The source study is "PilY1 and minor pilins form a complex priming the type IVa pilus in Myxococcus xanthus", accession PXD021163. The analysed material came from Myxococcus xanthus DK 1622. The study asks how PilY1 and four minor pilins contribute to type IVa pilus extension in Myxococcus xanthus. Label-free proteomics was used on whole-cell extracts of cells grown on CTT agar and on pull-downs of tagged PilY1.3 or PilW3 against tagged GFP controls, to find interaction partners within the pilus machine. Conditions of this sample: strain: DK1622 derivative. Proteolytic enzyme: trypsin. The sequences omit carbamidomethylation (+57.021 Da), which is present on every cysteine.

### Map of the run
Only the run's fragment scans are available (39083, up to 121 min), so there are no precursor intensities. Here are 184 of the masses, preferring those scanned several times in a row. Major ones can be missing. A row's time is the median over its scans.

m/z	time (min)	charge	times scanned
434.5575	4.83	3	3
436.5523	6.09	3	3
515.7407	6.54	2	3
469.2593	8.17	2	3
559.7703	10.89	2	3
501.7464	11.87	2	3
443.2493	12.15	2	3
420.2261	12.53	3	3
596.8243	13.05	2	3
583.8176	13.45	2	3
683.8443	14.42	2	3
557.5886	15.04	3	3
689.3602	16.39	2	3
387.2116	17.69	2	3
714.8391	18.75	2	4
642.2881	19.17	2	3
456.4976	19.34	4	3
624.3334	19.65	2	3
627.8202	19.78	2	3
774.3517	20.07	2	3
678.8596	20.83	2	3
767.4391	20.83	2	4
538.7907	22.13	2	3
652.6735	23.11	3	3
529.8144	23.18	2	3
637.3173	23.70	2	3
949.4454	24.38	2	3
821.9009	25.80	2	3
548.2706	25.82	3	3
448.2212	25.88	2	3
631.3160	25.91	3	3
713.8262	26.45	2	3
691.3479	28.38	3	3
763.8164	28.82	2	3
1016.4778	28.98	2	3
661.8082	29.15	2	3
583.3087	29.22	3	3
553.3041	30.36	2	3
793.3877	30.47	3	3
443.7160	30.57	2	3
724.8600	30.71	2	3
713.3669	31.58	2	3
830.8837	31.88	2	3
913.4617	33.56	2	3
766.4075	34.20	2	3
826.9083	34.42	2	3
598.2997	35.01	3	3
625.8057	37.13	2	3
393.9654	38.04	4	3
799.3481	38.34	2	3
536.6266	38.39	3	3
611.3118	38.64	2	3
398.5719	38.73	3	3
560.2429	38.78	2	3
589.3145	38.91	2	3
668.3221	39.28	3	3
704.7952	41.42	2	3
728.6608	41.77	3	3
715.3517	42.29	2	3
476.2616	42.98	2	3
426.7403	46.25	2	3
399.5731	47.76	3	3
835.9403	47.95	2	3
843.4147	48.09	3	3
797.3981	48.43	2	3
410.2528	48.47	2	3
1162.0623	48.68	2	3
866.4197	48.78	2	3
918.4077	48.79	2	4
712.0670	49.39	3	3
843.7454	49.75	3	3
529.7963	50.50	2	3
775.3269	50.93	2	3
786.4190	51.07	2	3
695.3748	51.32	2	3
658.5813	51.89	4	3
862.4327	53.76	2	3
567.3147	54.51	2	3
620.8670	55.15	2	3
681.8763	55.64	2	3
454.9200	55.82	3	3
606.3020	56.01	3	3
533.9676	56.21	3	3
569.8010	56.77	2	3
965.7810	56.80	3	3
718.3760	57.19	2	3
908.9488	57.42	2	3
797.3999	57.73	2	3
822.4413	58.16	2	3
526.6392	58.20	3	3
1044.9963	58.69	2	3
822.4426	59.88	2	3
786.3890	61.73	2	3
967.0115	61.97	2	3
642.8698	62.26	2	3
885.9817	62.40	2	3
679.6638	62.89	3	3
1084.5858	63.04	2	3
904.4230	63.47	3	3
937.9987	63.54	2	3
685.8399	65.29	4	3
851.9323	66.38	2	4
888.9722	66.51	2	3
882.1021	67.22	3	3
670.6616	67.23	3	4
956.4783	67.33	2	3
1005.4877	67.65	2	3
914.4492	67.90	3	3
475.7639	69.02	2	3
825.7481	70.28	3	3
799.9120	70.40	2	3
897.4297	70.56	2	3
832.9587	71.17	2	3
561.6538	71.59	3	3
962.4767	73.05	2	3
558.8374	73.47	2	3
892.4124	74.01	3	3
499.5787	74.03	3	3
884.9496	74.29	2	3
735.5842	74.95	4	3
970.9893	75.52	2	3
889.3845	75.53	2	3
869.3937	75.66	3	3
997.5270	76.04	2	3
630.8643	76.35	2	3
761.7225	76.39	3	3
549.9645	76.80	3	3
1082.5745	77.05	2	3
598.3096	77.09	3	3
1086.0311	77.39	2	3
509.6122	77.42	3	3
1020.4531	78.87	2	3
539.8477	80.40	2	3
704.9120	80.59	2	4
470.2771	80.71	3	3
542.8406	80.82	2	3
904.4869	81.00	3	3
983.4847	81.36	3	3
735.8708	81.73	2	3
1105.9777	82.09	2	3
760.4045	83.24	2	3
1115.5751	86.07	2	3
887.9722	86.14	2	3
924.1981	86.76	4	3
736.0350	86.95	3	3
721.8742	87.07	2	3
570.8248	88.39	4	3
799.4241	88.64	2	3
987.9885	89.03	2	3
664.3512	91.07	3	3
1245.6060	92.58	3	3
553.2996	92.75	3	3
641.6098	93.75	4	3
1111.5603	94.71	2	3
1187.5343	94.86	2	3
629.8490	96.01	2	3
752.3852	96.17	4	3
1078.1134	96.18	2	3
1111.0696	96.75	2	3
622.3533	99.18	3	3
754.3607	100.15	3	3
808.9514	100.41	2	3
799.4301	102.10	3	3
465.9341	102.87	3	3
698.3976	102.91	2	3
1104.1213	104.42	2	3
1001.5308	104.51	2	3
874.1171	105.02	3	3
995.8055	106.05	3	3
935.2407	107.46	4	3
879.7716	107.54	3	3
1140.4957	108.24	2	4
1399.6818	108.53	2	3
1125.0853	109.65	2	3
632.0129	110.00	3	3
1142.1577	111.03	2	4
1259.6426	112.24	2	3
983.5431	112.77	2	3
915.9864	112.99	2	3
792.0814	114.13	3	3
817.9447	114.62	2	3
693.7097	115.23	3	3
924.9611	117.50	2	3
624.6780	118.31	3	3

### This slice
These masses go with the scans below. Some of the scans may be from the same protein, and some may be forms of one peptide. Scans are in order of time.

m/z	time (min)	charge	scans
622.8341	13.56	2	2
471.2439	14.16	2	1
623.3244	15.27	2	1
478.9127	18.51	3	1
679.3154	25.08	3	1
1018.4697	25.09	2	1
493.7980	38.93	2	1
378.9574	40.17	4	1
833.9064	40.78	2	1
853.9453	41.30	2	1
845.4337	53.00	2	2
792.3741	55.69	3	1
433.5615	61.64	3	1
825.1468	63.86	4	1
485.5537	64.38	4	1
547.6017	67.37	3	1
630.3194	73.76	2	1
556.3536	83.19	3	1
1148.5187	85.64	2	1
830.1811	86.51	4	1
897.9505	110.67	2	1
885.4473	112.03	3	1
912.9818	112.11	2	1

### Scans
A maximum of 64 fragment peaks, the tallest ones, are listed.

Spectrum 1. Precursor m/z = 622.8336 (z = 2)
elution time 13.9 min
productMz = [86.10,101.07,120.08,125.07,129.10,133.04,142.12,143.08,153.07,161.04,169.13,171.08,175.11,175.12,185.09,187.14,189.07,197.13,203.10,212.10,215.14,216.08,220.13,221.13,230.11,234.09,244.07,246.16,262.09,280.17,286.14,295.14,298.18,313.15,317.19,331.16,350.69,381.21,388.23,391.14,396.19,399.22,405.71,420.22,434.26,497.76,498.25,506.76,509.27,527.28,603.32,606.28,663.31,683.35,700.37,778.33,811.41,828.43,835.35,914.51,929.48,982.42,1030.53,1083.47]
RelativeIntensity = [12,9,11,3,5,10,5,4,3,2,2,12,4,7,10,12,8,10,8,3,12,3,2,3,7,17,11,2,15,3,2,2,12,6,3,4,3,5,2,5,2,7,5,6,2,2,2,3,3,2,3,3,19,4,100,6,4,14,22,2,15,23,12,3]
Likeliest peptide: LTTTQPNTAAAR [firm]
Interpreted peaks: 86.10 imm(L/I), 101.07 imm(Q), 143.08 int AA, 175.12 y1, 185.09 int TT-H2O, 187.14 a2, 197.13 b2-H2O, 203.10 int TT, 212.10 int PN, 215.14 b2, 230.11 int TQ, 246.16 y2, 295.14 int PNT-H2O, 298.18 b3-H2O, 313.15 int PNT, 317.19 y3, 331.16 int TTQ, 350.69 y7++, 388.23 y4, 399.22 b4-H2O, 405.71 y8-H2O++, 506.76 y10-H2O++, 527.28 b5-H2O, 603.32 y6, 683.35 y7-NH3, 700.37 y7, 811.41 y8-NH3, 828.43 y8, 929.48 y9, 1030.53 y10
Probable co-eluting peptide: CTFGDGGEGSTR (2+, m/z 622.26): 262.09 b2, 420.22 y4, 606.28 y6, 663.31 y7, 778.33 y8, 835.35 y9, 982.42 y10, 1083.47 y11

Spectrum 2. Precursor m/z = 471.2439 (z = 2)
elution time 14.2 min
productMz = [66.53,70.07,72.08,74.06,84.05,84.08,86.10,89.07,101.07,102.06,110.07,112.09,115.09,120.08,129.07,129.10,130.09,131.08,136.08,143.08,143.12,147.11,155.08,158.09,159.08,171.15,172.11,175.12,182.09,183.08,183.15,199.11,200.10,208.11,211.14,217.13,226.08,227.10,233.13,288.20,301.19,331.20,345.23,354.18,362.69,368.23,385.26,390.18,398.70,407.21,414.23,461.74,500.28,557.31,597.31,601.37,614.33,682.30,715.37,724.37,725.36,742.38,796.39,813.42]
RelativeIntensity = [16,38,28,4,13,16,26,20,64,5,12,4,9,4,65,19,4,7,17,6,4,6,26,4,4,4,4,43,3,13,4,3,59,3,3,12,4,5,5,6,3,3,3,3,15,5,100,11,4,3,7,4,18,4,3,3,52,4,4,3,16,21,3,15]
Likeliest peptide: GAAQNDPLR [firm]
Interpreted peaks: 70.07 imm(P), 84.05 imm(Q-NH3), 86.10 imm(L/I), 101.07 a2, 112.09 imm(R-NH3), 115.09 int AA-CO, 129.07 b2, 143.08 int AA, 158.09 y1-NH3, 172.11 a3, 175.12 y1, 182.09 b3-H2O, 183.15 int PL-CO, 200.10 b3, 211.14 int PL, 288.20 y2, 362.69 y6-H2O++, 368.23 y3-NH3, 385.26 y3, 398.70 y7-NH3++, 407.21 y7++, 500.28 y4, 614.33 y5, 724.37 y6-H2O, 725.36 y6-NH3, 742.38 y6, 796.39 y7-NH3, 813.42 y7

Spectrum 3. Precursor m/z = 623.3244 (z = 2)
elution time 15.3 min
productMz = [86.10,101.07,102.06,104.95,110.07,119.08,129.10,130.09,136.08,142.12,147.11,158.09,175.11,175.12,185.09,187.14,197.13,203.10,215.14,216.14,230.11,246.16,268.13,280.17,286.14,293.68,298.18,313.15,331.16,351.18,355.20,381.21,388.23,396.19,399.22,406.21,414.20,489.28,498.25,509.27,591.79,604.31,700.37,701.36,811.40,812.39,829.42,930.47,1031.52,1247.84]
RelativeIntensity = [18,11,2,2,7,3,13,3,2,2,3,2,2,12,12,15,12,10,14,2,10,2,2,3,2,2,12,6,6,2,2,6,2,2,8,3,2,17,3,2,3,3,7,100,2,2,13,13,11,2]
Relative to scan 1, the neutral mass is about 0.98 Da heavier. The peaks in common include scan 1's b2, y1, y2 and y4. Shifted by that mass, divided by the ion's charge: that scan's y6 to 604.31, y7 to 701.36, y7++ to 351.18, y8 to 829.42, y9 to 930.47.
Likeliest peptide: LTTTQPN[Deamidated]TAAAR [firm]
Interpreted peaks: 86.10 imm(L/I), 101.07 imm(Q), 158.09 y1-NH3, 175.11 int TT-CO, 175.12 y1, 185.09 int TT-H2O, 187.14 a2, 197.13 b2-H2O, 203.10 int TT, 215.14 b2, 230.11 int TQ, 246.16 y2, 298.18 b3-H2O, 351.18 y7++, 388.23 y4, 399.22 b4-H2O, 406.21 y8-H2O++, 489.28 y5, 604.31 y6, 701.36 y7, 811.40 y8-H2O, 812.39 y8-NH3, 829.42 y8, 930.47 y9, 1031.52 y10

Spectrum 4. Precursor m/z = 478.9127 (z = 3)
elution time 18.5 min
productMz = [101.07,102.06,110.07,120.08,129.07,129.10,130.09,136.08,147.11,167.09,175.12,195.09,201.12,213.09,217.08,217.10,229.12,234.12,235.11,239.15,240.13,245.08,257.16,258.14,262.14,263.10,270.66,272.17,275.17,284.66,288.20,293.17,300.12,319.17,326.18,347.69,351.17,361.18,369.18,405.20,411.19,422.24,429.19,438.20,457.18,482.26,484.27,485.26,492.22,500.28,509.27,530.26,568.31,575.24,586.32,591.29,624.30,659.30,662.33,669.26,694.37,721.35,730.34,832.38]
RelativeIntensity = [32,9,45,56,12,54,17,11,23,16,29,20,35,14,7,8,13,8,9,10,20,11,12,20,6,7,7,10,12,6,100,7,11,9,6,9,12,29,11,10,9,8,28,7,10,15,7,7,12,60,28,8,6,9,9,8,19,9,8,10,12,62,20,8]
Likeliest peptide: QKELSQPDSFQK [firm]
Interpreted peaks: 101.07 a1, 102.06 imm(E), 120.08 b2-H2O++, 129.10 y1-H2O, 130.09 y1-NH3, 147.11 y1, 239.15 b2-H2O, 240.13 b2-NH3, 257.16 b2, 258.14 y2-NH3, 275.17 y2, 284.66 b5-H2O++, 300.12 int PDS, 361.18 y6++, 369.18 b3-NH3, 422.24 y3, 482.26 b4-NH3, 509.27 y4, 568.31 b5-H2O, 586.32 b5, 624.30 y5, 721.35 y6, 832.38 y7-NH3

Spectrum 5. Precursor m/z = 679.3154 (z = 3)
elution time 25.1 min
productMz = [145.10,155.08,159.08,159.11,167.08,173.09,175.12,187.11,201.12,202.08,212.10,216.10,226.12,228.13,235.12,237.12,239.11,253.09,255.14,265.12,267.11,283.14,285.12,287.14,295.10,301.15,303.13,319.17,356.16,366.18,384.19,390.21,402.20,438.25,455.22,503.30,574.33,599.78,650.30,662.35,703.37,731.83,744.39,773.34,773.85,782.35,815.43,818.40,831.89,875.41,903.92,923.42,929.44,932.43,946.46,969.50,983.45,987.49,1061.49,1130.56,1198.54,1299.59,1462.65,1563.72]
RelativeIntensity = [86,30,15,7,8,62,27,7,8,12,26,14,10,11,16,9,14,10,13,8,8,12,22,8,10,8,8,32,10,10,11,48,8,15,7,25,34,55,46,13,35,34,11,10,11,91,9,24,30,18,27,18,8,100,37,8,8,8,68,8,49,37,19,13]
Likeliest peptide: ATGGSVTYTHDQDEALAGSR [firm]
Interpreted peaks: 145.10 a2, 155.08 b2-H2O, 159.08 int TG, 159.11 int SV-CO, 173.09 b2, 175.12 y1, 187.11 int SV, 201.12 int VT, 202.08 int GGS, 212.10 b3-H2O, 216.10 int TGG, 237.12 int TY-CO, 239.11 int TH, 253.09 int HD, 265.12 int TY, 287.14 b4, 301.15 int GGSV, 303.13 int TGGS, 319.17 y3, 356.16 b5-H2O, 390.21 y4, 455.22 b6-H2O, 503.30 y5, 574.33 y6, 599.78 y11++, 650.30 y12++, 703.37 y7, 731.83 y13++, 773.34 y14-H2O++, 773.85 y14-NH3++, 782.35 y14++, 818.40 y8, 831.89 y15++, 875.41 y16++, 903.92 y17++, 923.42 y18-H2O++, 932.43 y18++, 946.46 y9, 1061.49 y10, 1198.54 y11, 1299.59 y12, 1462.65 y13

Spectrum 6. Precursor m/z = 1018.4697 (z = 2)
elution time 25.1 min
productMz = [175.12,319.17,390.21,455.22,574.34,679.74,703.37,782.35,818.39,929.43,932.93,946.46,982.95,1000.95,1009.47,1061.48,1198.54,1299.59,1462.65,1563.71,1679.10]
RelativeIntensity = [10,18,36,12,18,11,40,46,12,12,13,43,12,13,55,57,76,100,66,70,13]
Same neutral mass as scan 5, in a different charge state and at about the same time. Shared peaks include that scan's y7, y8, y9, y10, y11, y12, y13 and y14++.
Likeliest peptide: ATGGSVTYTHDQDEALAGSR [firm]
Interpreted peaks: 175.12 y1, 319.17 y3, 390.21 y4, 455.22 b6-H2O, 703.37 y7, 782.35 y14++, 818.39 y8, 929.43 y9-NH3, 946.46 y9, 982.95 y19++, 1009.47 prec-H2O++, 1061.48 y10, 1198.54 y11, 1299.59 y12, 1462.65 y13, 1563.71 y14

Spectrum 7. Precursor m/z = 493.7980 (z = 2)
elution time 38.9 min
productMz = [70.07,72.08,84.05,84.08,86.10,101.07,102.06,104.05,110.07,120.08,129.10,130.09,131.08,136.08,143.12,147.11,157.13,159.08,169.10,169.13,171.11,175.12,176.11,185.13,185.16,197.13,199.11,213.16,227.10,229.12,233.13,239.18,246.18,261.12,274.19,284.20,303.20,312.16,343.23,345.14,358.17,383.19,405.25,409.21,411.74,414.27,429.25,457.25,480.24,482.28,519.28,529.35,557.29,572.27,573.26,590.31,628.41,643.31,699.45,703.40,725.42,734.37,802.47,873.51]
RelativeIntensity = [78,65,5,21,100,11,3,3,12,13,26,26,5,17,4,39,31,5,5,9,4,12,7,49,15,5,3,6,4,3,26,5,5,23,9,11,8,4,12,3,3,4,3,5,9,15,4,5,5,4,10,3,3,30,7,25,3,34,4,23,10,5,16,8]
Likeliest peptide: LAVLASEGVK [firm]
Interpreted peaks: 72.08 imm(V), 84.05 imm(E-H2O), 84.08 imm(K-NH3), 86.10 imm(L/I), 102.06 imm(E), 129.10 y1-H2O, 130.09 y1-NH3, 143.12 int AV-CO, 147.11 y1, 157.13 a2, 171.11 int AV, 185.13 b2, 185.16 int VL-CO, 213.16 int VL, 246.18 y2, 284.20 b3, 303.20 y3, 345.14 int ASEG, 519.28 y5, 590.31 y6, 703.40 y7, 802.47 y8, 873.51 y9
Probable co-eluting peptide: SAQAVQLLR (2+, m/z 493.29): 159.08 b2, 175.12 y1, 358.17 b4, 529.35 y4, 628.41 y5, 699.45 y6

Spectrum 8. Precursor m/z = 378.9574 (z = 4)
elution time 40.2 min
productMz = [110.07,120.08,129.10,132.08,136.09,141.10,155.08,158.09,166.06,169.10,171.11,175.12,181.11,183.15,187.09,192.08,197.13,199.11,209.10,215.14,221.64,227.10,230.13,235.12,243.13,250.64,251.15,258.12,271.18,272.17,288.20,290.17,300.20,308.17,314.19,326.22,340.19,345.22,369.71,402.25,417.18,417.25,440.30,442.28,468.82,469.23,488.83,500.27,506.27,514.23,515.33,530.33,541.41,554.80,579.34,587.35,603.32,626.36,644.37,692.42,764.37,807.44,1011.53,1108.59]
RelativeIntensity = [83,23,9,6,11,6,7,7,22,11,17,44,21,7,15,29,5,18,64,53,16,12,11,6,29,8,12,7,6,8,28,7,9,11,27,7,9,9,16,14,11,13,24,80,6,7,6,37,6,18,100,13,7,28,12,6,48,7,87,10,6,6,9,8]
Likeliest peptide: VAHPPGFDLHPAVR [firm]
Interpreted peaks: 110.07 imm(H), 120.08 imm(F), 158.09 y1-NH3, 171.11 b2, 175.12 y1, 221.64 y4++, 290.17 y5++, 308.17 b3, 345.22 y3, 417.18 int PGFD, 442.28 y4, 506.27 y9++, 514.23 int PPGFD, 554.80 y10++, 579.34 y5, 603.32 y11++, 692.42 y6, 807.44 y7, 1011.53 y9, 1108.59 y10

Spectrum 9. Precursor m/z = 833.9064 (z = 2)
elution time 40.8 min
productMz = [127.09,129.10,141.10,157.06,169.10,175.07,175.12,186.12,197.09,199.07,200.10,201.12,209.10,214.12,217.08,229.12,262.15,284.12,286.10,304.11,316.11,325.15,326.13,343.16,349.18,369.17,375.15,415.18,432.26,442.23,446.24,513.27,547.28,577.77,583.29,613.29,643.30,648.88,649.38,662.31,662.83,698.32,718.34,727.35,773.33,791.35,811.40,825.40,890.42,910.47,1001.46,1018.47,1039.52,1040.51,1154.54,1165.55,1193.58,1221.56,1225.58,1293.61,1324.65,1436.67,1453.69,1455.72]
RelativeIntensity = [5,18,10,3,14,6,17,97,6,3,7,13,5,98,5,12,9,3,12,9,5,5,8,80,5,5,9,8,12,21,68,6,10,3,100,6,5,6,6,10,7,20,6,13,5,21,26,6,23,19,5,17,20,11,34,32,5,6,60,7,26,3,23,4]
Likeliest peptide: NVEVADEVLDHPSSR [firm]
Interpreted peaks: 175.12 y1, 186.12 a2, 197.09 b2-NH3, 201.12 int VE-CO, 214.12 b2, 229.12 int VE, 262.15 y2, 316.11 int ADE, 325.15 b3-H2O, 326.13 b3-NH3, 343.16 b3, 349.18 y3, 415.18 int EVAD, 442.23 b4, 446.24 y4, 513.27 b5, 577.77 y10++, 583.29 y5, 613.29 y11++, 662.83 y12++, 698.32 y6, 718.34 y13-H2O++, 727.35 y13++, 811.40 y7, 910.47 y8, 1039.52 y9, 1154.54 y10, 1193.58 a11, 1221.56 b11, 1225.58 y11, 1324.65 y12, 1436.67 y13-NH3, 1453.69 y13
Probable co-eluting peptide: SSEAQFQVEDDGISR (2+, m/z 834.38): 175.07 b2, 304.11 b3, 375.15 b4, 432.26 y4, 547.28 y5, 662.31 y6, 791.35 y7, 890.42 y8, 1018.47 y9, 1165.55 y10, 1293.61 y11

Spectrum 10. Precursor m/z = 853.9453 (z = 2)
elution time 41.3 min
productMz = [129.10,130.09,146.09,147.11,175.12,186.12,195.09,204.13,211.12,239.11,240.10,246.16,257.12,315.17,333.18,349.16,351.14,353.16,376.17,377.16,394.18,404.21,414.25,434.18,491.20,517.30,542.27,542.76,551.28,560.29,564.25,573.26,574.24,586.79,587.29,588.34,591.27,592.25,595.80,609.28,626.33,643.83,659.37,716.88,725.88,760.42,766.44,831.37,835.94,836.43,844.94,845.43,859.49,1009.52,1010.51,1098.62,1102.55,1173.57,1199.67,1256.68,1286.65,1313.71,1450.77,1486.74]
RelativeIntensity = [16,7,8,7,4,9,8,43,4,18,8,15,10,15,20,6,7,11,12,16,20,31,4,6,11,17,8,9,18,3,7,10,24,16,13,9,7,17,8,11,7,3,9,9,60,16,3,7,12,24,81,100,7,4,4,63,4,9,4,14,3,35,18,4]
Likeliest peptide: QQHGGTPAAVTAALAEGK [firm]
Interpreted peaks: 129.10 y1-H2O, 130.09 y1-NH3, 147.11 y1, 186.12 y2-H2O, 195.09 int HG, 204.13 y2, 239.11 b2-H2O, 240.10 b2-NH3, 257.12 b2, 315.17 y3-H2O, 333.18 y3, 353.16 int HGGT, 376.17 b3-H2O, 377.16 b3-NH3, 394.18 b3, 404.21 y4, 434.18 b4-NH3, 491.20 b5-NH3, 517.30 y5, 551.28 b12-H2O++, 560.29 b12++, 586.79 b13-H2O++, 587.29 b13-NH3++, 588.34 y6, 591.27 b6-H2O, 592.25 b6-NH3, 595.80 b13++, 609.28 b6, 643.83 b14-NH3++, 659.37 y7, 716.88 y16-H2O++, 725.88 y16++, 760.42 y8, 831.37 b9-NH3, 844.94 prec-H2O++, 845.43 prec-NH3++, 859.49 y9, 1098.62 y12, 1173.57 b13-NH3, 1199.67 y13, 1256.68 y14, 1286.65 b14-NH3, 1313.71 y15, 1450.77 y16, 1486.74 b16-NH3

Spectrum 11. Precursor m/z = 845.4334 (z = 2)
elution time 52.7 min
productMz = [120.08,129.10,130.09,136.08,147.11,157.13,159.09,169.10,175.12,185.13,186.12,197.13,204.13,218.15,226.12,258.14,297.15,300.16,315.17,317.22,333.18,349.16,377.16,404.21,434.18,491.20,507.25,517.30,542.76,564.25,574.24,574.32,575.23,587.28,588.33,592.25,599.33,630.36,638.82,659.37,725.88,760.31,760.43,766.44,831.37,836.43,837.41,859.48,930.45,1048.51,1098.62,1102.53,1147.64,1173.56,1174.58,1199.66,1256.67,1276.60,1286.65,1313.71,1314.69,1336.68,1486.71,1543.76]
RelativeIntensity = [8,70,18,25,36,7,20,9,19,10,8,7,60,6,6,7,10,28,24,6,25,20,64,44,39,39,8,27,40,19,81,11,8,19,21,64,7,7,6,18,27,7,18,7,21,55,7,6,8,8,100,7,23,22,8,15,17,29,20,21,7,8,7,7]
Against scan 10, this peptide measures about 17.02 Da lighter. The peaks in common include scan 10's y7, y8, y9, y12, y13, y14, y15 and y16++. Moved by the same mass, divided by the ion's charge: scan 10's b3 to 377.16, b6 to 592.25, b13++ to 587.28.
Likeliest peptide: [Gln->pyro-Glu]-QQHGGTPAAVTAALAEGK [firm]
Interpreted peaks: 129.10 y1-H2O, 130.09 y1-NH3, 147.11 y1, 157.13 int AL-CO, 169.10 int PA, 185.13 int AL, 186.12 y2-H2O, 204.13 y2, 315.17 y3-H2O, 333.18 y3, 349.16 a3, 377.16 b3, 404.21 y4, 434.18 b4, 491.20 b5, 507.25 b11-H2O++, 517.30 y5, 542.76 b12-H2O++, 564.25 a6, 574.24 b6-H2O, 587.28 b13++, 588.33 y6, 592.25 b6, 659.37 y7, 725.88 y16++, 760.43 y8, 831.37 b9, 836.43 prec-H2O++, 859.48 y9, 930.45 b10, 1098.62 y12, 1102.53 b12, 1173.56 b13, 1199.66 y13, 1256.67 y14, 1286.65 b14, 1313.71 y15, 1486.71 b16, 1543.76 b17

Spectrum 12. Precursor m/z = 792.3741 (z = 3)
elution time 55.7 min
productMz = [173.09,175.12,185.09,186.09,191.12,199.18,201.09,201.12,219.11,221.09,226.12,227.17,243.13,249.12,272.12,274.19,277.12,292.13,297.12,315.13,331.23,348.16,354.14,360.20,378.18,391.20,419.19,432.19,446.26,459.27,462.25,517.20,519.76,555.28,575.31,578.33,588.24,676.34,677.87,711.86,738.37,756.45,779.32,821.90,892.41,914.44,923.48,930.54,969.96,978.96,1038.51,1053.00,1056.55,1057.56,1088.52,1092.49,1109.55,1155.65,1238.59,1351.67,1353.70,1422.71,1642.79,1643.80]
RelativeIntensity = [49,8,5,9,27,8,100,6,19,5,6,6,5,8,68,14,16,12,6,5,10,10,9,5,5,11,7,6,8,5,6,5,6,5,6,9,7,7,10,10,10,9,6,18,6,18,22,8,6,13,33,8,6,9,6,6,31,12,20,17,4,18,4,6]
Likeliest peptide: AEAFEGQGYALEADGKYEDAIK [firm]
Interpreted peaks: 173.09 a2, 186.09 int GQ, 191.12 int AF-CO, 201.09 b2, 219.11 int AF, 221.09 int GY, 243.13 int LE, 249.12 int FE-CO, 272.12 b3, 277.12 int FE, 292.13 int GYA, 297.12 int EGQ-H2O, 315.13 int EGQ, 331.23 y3, 348.16 int EAF, 391.20 a4, 419.19 b4, 446.26 y4, 462.25 y8++, 519.76 y9++, 555.28 y10++, 575.31 y5, 676.34 y12++, 711.86 y13++, 738.37 y6, 821.90 y15++, 914.44 y17++, 923.48 y8, 969.96 y18-H2O++, 978.96 y18++, 1038.51 y9, 1109.55 y10, 1238.59 y11, 1351.67 y12, 1422.71 y13, 1642.79 y15, 1643.80 y15 isotope

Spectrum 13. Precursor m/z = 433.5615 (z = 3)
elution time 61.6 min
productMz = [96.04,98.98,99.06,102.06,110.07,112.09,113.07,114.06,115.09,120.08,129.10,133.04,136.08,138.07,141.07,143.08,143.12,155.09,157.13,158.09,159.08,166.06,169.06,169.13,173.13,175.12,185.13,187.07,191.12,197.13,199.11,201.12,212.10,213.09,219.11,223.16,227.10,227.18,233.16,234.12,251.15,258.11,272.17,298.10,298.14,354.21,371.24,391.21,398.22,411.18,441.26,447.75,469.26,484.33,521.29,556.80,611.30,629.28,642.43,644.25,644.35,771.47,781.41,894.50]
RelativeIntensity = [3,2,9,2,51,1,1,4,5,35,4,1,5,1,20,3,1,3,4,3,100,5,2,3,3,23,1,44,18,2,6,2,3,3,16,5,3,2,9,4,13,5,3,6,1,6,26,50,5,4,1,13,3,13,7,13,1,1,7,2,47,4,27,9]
Likeliest peptide: DAAFLHCLPVR [firm]
Interpreted peaks: 110.07 imm(H), 112.09 imm(R-NH3), 115.09 int AA-CO, 120.08 imm(F), 133.04 imm(C(cam)), 143.08 int AA, 158.09 y1-NH3, 159.08 a2, 169.06 b2-H2O, 169.13 int PV-CO, 175.12 y1, 187.07 b2, 191.12 int AF-CO, 197.13 int PV, 219.11 int AF, 223.16 int LH-CO, 251.15 int LH, 258.11 b3, 298.10 int HC, 354.21 y3-NH3, 371.24 y3, 391.21 y6++, 398.22 int FLH, 411.18 int LHC, 447.75 y7++, 469.26 int AFLH, 484.33 y4, 521.29 y8++, 556.80 y9++, 644.35 y5, 781.41 y6, 894.50 y7

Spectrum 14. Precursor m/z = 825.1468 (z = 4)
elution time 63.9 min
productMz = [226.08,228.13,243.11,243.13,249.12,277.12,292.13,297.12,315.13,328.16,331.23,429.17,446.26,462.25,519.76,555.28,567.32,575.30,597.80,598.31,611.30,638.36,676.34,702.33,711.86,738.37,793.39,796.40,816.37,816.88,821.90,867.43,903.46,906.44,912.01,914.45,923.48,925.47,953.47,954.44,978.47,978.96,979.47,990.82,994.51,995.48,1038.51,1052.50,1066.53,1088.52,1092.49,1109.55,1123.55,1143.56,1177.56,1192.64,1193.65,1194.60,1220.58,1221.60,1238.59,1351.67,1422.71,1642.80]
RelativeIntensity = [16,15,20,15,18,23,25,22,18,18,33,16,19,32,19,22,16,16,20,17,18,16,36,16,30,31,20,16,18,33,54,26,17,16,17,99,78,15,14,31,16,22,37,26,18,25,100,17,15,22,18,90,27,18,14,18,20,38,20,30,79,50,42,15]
Compared with scan 12, this peptide measures about 922.46 Da heavier. The peaks in common include that scan's y12, y12++, y13, y13++, y15, y15++, y17++ and y18++. Moved by the same mass: that scan's b2 to 1123.55 (b11 here), b3 to 1194.60 (b12 here).
Likeliest peptide: GAAQNDPLRAEAFEGQGYALEADGKYEDAIK [firm]
Interpreted peaks: 243.11 int QN, 243.13 int LE, 249.12 int FE-CO, 277.12 int FE, 292.13 int GYA, 297.12 int EGQ-H2O, 315.13 int EGQ, 328.16 b4, 331.23 y3, 429.17 int AQND, 446.26 y4, 519.76 y9++, 555.28 y10++, 567.32 int PLRAE, 575.30 y5, 597.80 b12++, 638.36 int PLRAEA, 676.34 y12++, 711.86 y13++, 738.37 y6, 793.39 y14++, 821.90 y15++, 906.44 b9-NH3, 914.45 y17++, 923.48 b9, 978.96 y18++, 979.47 y18++ isotope, 990.82 y27+++, 994.51 b10, 1038.51 y9, 1052.50 y19++, 1109.55 y10, 1123.55 b11, 1177.56 b12-NH3, 1194.60 b12, 1220.58 y11-H2O, 1238.59 y11, 1351.67 y12, 1422.71 y13, 1642.80 y15

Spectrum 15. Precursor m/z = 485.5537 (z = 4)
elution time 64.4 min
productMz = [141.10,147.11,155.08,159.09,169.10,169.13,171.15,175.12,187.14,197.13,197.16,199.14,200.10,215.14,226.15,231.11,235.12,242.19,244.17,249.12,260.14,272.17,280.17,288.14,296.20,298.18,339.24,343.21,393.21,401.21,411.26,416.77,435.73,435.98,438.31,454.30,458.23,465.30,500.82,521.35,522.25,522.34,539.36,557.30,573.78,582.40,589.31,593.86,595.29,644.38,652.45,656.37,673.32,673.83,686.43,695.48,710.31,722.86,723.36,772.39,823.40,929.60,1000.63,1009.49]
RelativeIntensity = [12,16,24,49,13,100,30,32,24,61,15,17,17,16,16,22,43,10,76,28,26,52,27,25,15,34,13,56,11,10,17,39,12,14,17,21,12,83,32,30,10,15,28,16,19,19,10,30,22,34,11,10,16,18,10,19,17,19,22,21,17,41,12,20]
Likeliest peptide: KLPVTLTWAPHIKPLPK [firm]
Interpreted peaks: 147.11 y1, 159.09 imm(W), 226.15 y2-H2O, 242.19 b2, 244.17 y2, 280.17 int PVT-H2O, 298.18 int PVT, 339.24 b3, 411.26 int LPVT, 416.77 y7++, 438.31 b4, 454.30 y4, 465.30 y8++, 500.82 y9++, 521.35 b5-H2O, 539.36 b5, 582.40 y5, 593.86 y10++, 644.38 y11++, 686.43 int PHIKPL, 695.48 y6, 929.60 y8, 1000.63 y9

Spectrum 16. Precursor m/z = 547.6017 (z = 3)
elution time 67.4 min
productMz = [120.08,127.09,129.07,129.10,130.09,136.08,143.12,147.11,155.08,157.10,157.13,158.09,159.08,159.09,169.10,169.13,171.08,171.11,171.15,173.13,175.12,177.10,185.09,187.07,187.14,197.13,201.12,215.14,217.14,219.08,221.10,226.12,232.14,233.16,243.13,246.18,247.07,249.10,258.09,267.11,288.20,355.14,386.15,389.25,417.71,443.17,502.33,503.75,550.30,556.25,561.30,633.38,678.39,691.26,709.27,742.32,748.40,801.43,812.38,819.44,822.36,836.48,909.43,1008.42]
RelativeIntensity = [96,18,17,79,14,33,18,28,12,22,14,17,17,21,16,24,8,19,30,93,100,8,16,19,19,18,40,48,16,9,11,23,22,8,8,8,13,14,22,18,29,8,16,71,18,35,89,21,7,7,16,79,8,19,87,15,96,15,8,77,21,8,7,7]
Likeliest peptide: EHPCQGLADMLTLR [firm]
Interpreted peaks: 143.12 int GL-CO, 158.09 y1-NH3, 159.08 int AD-CO, 171.11 int GL, 175.12 y1, 187.07 int AD, 187.14 int LT-CO, 197.13 int LT-H2O, 215.14 int LT, 219.08 int DM-CO, 247.07 int DM, 249.10 b2-H2O, 258.09 int PC, 267.11 b2, 288.20 y2, 355.14 b6++, 386.15 int PCQ, 389.25 y3, 443.17 int PCQG, 502.33 y4, 550.30 y10-H2O++, 556.25 int PCQGL, 633.38 y5, 691.26 b6-H2O, 709.27 b6, 748.40 y6, 801.43 y7-H2O, 819.44 y7, 822.36 b7, 1008.42 b9

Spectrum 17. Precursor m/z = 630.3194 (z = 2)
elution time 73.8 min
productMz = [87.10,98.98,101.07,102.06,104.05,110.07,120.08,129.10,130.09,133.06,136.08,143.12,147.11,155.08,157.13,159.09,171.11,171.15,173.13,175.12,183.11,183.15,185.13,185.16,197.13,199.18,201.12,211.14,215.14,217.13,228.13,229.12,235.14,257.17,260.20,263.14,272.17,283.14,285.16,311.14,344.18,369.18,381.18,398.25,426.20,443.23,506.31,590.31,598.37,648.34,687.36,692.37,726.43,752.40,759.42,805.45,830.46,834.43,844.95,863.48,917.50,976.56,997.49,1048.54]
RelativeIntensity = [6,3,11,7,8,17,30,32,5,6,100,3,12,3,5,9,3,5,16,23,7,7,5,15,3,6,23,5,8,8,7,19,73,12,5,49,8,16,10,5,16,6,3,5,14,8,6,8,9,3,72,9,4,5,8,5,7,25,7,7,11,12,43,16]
Likeliest peptide: YVYFPFGGGPR [good]
Interpreted peaks: 120.08 imm(F), 136.08 imm(Y), 155.08 int GP, 175.12 y1, 235.14 a2, 263.14 b2, 272.17 y2, 283.14 int YF-CO, 311.14 int YF, 344.18 y7++, 426.20 b3, 443.23 y5, 590.31 y6, 687.36 y7, 834.43 y8, 997.49 y9

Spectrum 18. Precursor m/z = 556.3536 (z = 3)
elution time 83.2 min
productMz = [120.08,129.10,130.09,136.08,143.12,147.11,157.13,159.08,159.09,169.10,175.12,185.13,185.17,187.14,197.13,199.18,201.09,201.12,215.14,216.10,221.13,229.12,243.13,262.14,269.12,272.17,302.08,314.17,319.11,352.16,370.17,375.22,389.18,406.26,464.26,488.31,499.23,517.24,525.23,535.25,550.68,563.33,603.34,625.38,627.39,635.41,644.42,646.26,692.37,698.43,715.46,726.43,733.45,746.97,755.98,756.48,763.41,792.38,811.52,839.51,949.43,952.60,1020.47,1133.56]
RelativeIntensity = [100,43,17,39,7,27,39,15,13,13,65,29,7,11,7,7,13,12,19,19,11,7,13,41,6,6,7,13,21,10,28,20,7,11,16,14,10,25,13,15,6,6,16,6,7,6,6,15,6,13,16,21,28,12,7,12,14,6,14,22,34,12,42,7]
Likeliest peptide: ALGRLNTLLATLVRR [firm]
Interpreted peaks: 157.13 a2, 175.12 y1, 185.13 b2, 406.26 y7-NH3++, 550.68 prec-NH3+++, 625.38 b6, 627.39 y5-NH3, 635.41 y11++, 644.42 y5, 698.43 y6-NH3, 715.46 y6, 726.43 b7, 733.45 y13-NH3++, 746.97 b14++, 811.52 y7-NH3, 839.51 b8, 952.60 b9

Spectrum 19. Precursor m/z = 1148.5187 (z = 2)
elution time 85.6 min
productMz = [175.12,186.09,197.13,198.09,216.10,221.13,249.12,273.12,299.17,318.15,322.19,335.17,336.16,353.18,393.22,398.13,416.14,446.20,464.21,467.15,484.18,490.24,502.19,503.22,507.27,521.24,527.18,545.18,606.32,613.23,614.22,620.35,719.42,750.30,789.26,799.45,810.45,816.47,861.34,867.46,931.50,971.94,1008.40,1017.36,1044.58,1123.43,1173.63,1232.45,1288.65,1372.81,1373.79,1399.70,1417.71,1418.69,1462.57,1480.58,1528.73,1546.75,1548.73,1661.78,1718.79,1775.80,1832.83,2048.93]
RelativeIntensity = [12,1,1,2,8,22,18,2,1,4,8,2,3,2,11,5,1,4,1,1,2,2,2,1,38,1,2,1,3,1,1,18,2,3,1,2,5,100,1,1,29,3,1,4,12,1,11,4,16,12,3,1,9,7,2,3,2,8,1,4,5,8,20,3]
Likeliest peptide: TFSQGGGDEEDELDPVINAFR [firm]
Interpreted peaks: 175.12 y1, 186.09 int QG, 197.13 int PV, 198.09 int SQ-H2O, 216.10 int SQ, 221.13 a2, 249.12 b2, 273.12 int SQG, 299.17 int INA, 318.15 b3-H2O, 322.19 y2, 336.16 b3, 393.22 y3, 446.20 b4-H2O, 464.21 b4, 490.24 y4-NH3, 503.22 b5-H2O, 507.27 y4, 521.24 b5, 620.35 y5, 719.42 y6, 750.30 b8, 799.45 y7-NH3, 816.47 y7, 861.34 b9-H2O, 931.50 y8, 971.94 y18-H2O++, 1008.40 b10, 1044.58 y9, 1123.43 b11, 1173.63 y10, 1288.65 y11, 1399.70 y12-H2O, 1417.71 y12, 1462.57 b14-H2O, 1480.58 b14, 1528.73 y13-H2O, 1546.75 y13, 1661.78 y14, 1718.79 y15, 1775.80 y16, 1832.83 y17

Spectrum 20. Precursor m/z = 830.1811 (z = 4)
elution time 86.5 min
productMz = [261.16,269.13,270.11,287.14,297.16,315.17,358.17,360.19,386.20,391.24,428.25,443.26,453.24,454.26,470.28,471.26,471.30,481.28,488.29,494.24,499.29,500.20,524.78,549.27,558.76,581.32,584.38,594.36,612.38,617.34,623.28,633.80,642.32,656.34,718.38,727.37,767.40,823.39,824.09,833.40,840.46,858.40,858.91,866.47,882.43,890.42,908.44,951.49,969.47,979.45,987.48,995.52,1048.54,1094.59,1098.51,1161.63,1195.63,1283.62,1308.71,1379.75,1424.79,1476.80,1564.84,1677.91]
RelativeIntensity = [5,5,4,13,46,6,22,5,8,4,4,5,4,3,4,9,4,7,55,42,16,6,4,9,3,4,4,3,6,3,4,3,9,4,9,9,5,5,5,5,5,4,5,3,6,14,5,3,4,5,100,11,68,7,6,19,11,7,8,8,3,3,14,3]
Likeliest peptide: ASQALGQALTVLDRPVEGVEPAQPGDTEPPFK [good]
Interpreted peaks: 269.13 b3-H2O, 270.11 b3-NH3, 287.14 b3, 297.16 int PAQ, 358.17 b4, 391.24 y3, 443.26 a5, 453.24 b5-H2O, 470.28 y4-H2O, 471.26 b5, 488.29 y4, 494.24 y9++, 500.20 int PGDTE, 549.27 y10-H2O++, 617.34 y5, 642.32 y12++, 656.34 b7, 718.38 y6, 727.37 b8, 833.40 y7, 840.46 b9, 866.47 b17-H2O++, 890.42 y8, 969.47 y9-H2O, 987.48 y9, 1098.51 y10-NH3, 1283.62 y12, 1424.79 b14

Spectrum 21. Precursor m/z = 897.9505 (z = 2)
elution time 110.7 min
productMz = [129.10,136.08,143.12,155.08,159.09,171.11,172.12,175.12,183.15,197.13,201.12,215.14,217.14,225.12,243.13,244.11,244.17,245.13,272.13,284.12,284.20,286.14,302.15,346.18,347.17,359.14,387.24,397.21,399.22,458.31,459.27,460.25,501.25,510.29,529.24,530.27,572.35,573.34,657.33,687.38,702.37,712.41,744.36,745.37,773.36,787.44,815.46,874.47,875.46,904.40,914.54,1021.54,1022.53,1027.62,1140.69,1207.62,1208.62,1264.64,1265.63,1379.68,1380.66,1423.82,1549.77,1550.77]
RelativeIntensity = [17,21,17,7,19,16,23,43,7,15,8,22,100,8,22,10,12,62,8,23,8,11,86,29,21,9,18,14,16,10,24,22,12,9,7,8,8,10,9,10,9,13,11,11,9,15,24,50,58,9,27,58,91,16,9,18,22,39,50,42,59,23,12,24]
Likeliest peptide: unassigned

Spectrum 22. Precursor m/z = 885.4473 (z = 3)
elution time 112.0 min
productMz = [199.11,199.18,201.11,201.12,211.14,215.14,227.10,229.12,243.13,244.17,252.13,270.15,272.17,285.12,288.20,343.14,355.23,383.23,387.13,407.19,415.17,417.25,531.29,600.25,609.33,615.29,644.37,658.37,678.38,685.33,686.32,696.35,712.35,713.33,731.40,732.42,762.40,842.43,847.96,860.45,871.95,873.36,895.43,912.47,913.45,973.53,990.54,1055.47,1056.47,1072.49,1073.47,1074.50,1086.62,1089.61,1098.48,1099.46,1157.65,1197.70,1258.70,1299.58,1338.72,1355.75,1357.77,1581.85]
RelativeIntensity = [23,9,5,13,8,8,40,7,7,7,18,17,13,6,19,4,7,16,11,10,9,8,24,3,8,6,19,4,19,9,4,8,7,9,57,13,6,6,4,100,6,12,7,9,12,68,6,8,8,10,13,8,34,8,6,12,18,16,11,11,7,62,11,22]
Likeliest peptide: not identified

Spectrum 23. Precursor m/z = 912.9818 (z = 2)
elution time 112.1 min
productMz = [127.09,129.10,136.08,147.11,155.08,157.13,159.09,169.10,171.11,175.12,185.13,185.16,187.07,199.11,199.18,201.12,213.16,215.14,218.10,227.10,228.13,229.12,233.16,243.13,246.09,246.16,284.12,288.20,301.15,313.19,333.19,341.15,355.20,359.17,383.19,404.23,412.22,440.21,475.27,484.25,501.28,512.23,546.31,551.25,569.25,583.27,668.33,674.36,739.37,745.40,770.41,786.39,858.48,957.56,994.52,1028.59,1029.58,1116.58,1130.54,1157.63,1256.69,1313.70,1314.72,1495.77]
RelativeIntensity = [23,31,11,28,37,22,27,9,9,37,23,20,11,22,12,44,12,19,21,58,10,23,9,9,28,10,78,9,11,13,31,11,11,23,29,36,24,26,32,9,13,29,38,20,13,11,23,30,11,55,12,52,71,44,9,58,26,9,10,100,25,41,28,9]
Likeliest peptide: DLGPEGVEAVLAQAAAWK [firm]
Interpreted peaks: 127.09 int GP-CO, 129.10 y1-H2O, 147.11 y1, 155.08 int GP, 157.13 int LA-CO, 159.09 imm(W), 171.11 int LG, 185.13 int LA, 185.16 int VL-CO, 187.07 int EG, 199.11 int PE-CO, 201.12 a2, 213.16 int VL, 227.10 int PE, 229.12 b2, 284.12 int GPE, 313.19 int LAQ, 333.19 y2, 341.15 int GPEG, 355.20 a4, 383.19 b4, 404.23 y3, 475.27 y4, 512.23 b5, 546.31 y5, 551.25 b6-H2O, 569.25 b6, 583.27 int PEGVEA, 668.33 b7, 674.36 y6, 745.40 y7, 770.41 y15++, 858.48 y8, 957.56 y9, 1028.59 y10, 1157.63 y11, 1256.69 y12, 1313.70 y13

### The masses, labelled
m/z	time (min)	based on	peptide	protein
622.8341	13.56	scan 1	LTTTQPNTAAAR	Uncharacterized protein (Q1D5X4)
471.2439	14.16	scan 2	GAAQNDPLR	Uncharacterized protein (Q1D5X4)
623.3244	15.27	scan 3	LTTTQPN[Deamidated]TAAAR	Uncharacterized protein (Q1D5X4)
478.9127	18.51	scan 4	QKELSQPDSFQK	Uncharacterized protein (Q1D5X4)
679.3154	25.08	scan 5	ATGGSVTYTHDQDEALAGSR	argF
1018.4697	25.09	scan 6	ATGGSVTYTHDQDEALAGSR	argF
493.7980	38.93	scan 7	LAVLASEGVK	Uncharacterized protein (Q1D5X4)
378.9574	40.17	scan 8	VAHPPGFDLHPAVR	argF
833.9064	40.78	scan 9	NVEVADEVLDHPSSR	argF
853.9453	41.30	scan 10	QQHGGTPAAVTAALAEGK	Uncharacterized protein (Q1D5X4)
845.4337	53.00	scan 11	[Gln->pyro-Glu]-QQHGGTPAAVTAALAEGK	Uncharacterized protein (Q1D5X4)
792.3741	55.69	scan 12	AEAFEGQGYALEADGKYEDAIK	Uncharacterized protein (Q1D5X4)
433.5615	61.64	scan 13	DAAFLHCLPVR	argF
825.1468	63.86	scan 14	GAAQNDPLRAEAFEGQGYALEADGKYEDAIK	Uncharacterized protein (Q1D5X4)
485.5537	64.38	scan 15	KLPVTLTWAPHIKPLPK	argF
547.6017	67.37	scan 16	EHPCQGLADMLTLR	argF
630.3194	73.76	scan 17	YVYFPFGGGPR	Cytochrome P450 family protein (Q1DEH2)
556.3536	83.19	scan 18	ALGRLNTLLATLVRR	Cytochrome P450 family protein (Q1DEH2)
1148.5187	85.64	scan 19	TFSQGGGDEEDELDPVINAFR	argF
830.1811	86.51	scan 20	ASQALGQALTVLDRPVEGVEPAQPGDTEPPFK	Uncharacterized protein (Q1D5X4)
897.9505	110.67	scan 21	unknown	-
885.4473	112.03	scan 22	unknown	-
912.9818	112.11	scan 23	DLGPEGVEAVLAQAAAWK	argF

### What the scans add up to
- Scans 1, 2, 3, 4, 7, 10, 11, 12, 14 and 20: 8 peptides of Uncharacterized protein (MXAN_3767, Q1D5X4). These scans cover residues 12-23, 67-98, 116-133, 154-184, 225-236 and 242-251 of its 267 residues.
- Scans 5, 6, 8, 9, 13, 15, 16, 19 and 23: 8 peptides of N-succinylornithine carbamoyltransferase (argF, Q1D265). These scans cover residues 9-26, 112-132, 147-160, 168-184, 203-216, 225-244, 287-297 and 299-313 of its 335 residues.
- Scans 17 and 18: 2 peptides of Cytochrome P450 family protein (MXAN_0683, Q1DEH2). These scans cover residues 214-228 and 389-399 of its 467 residues.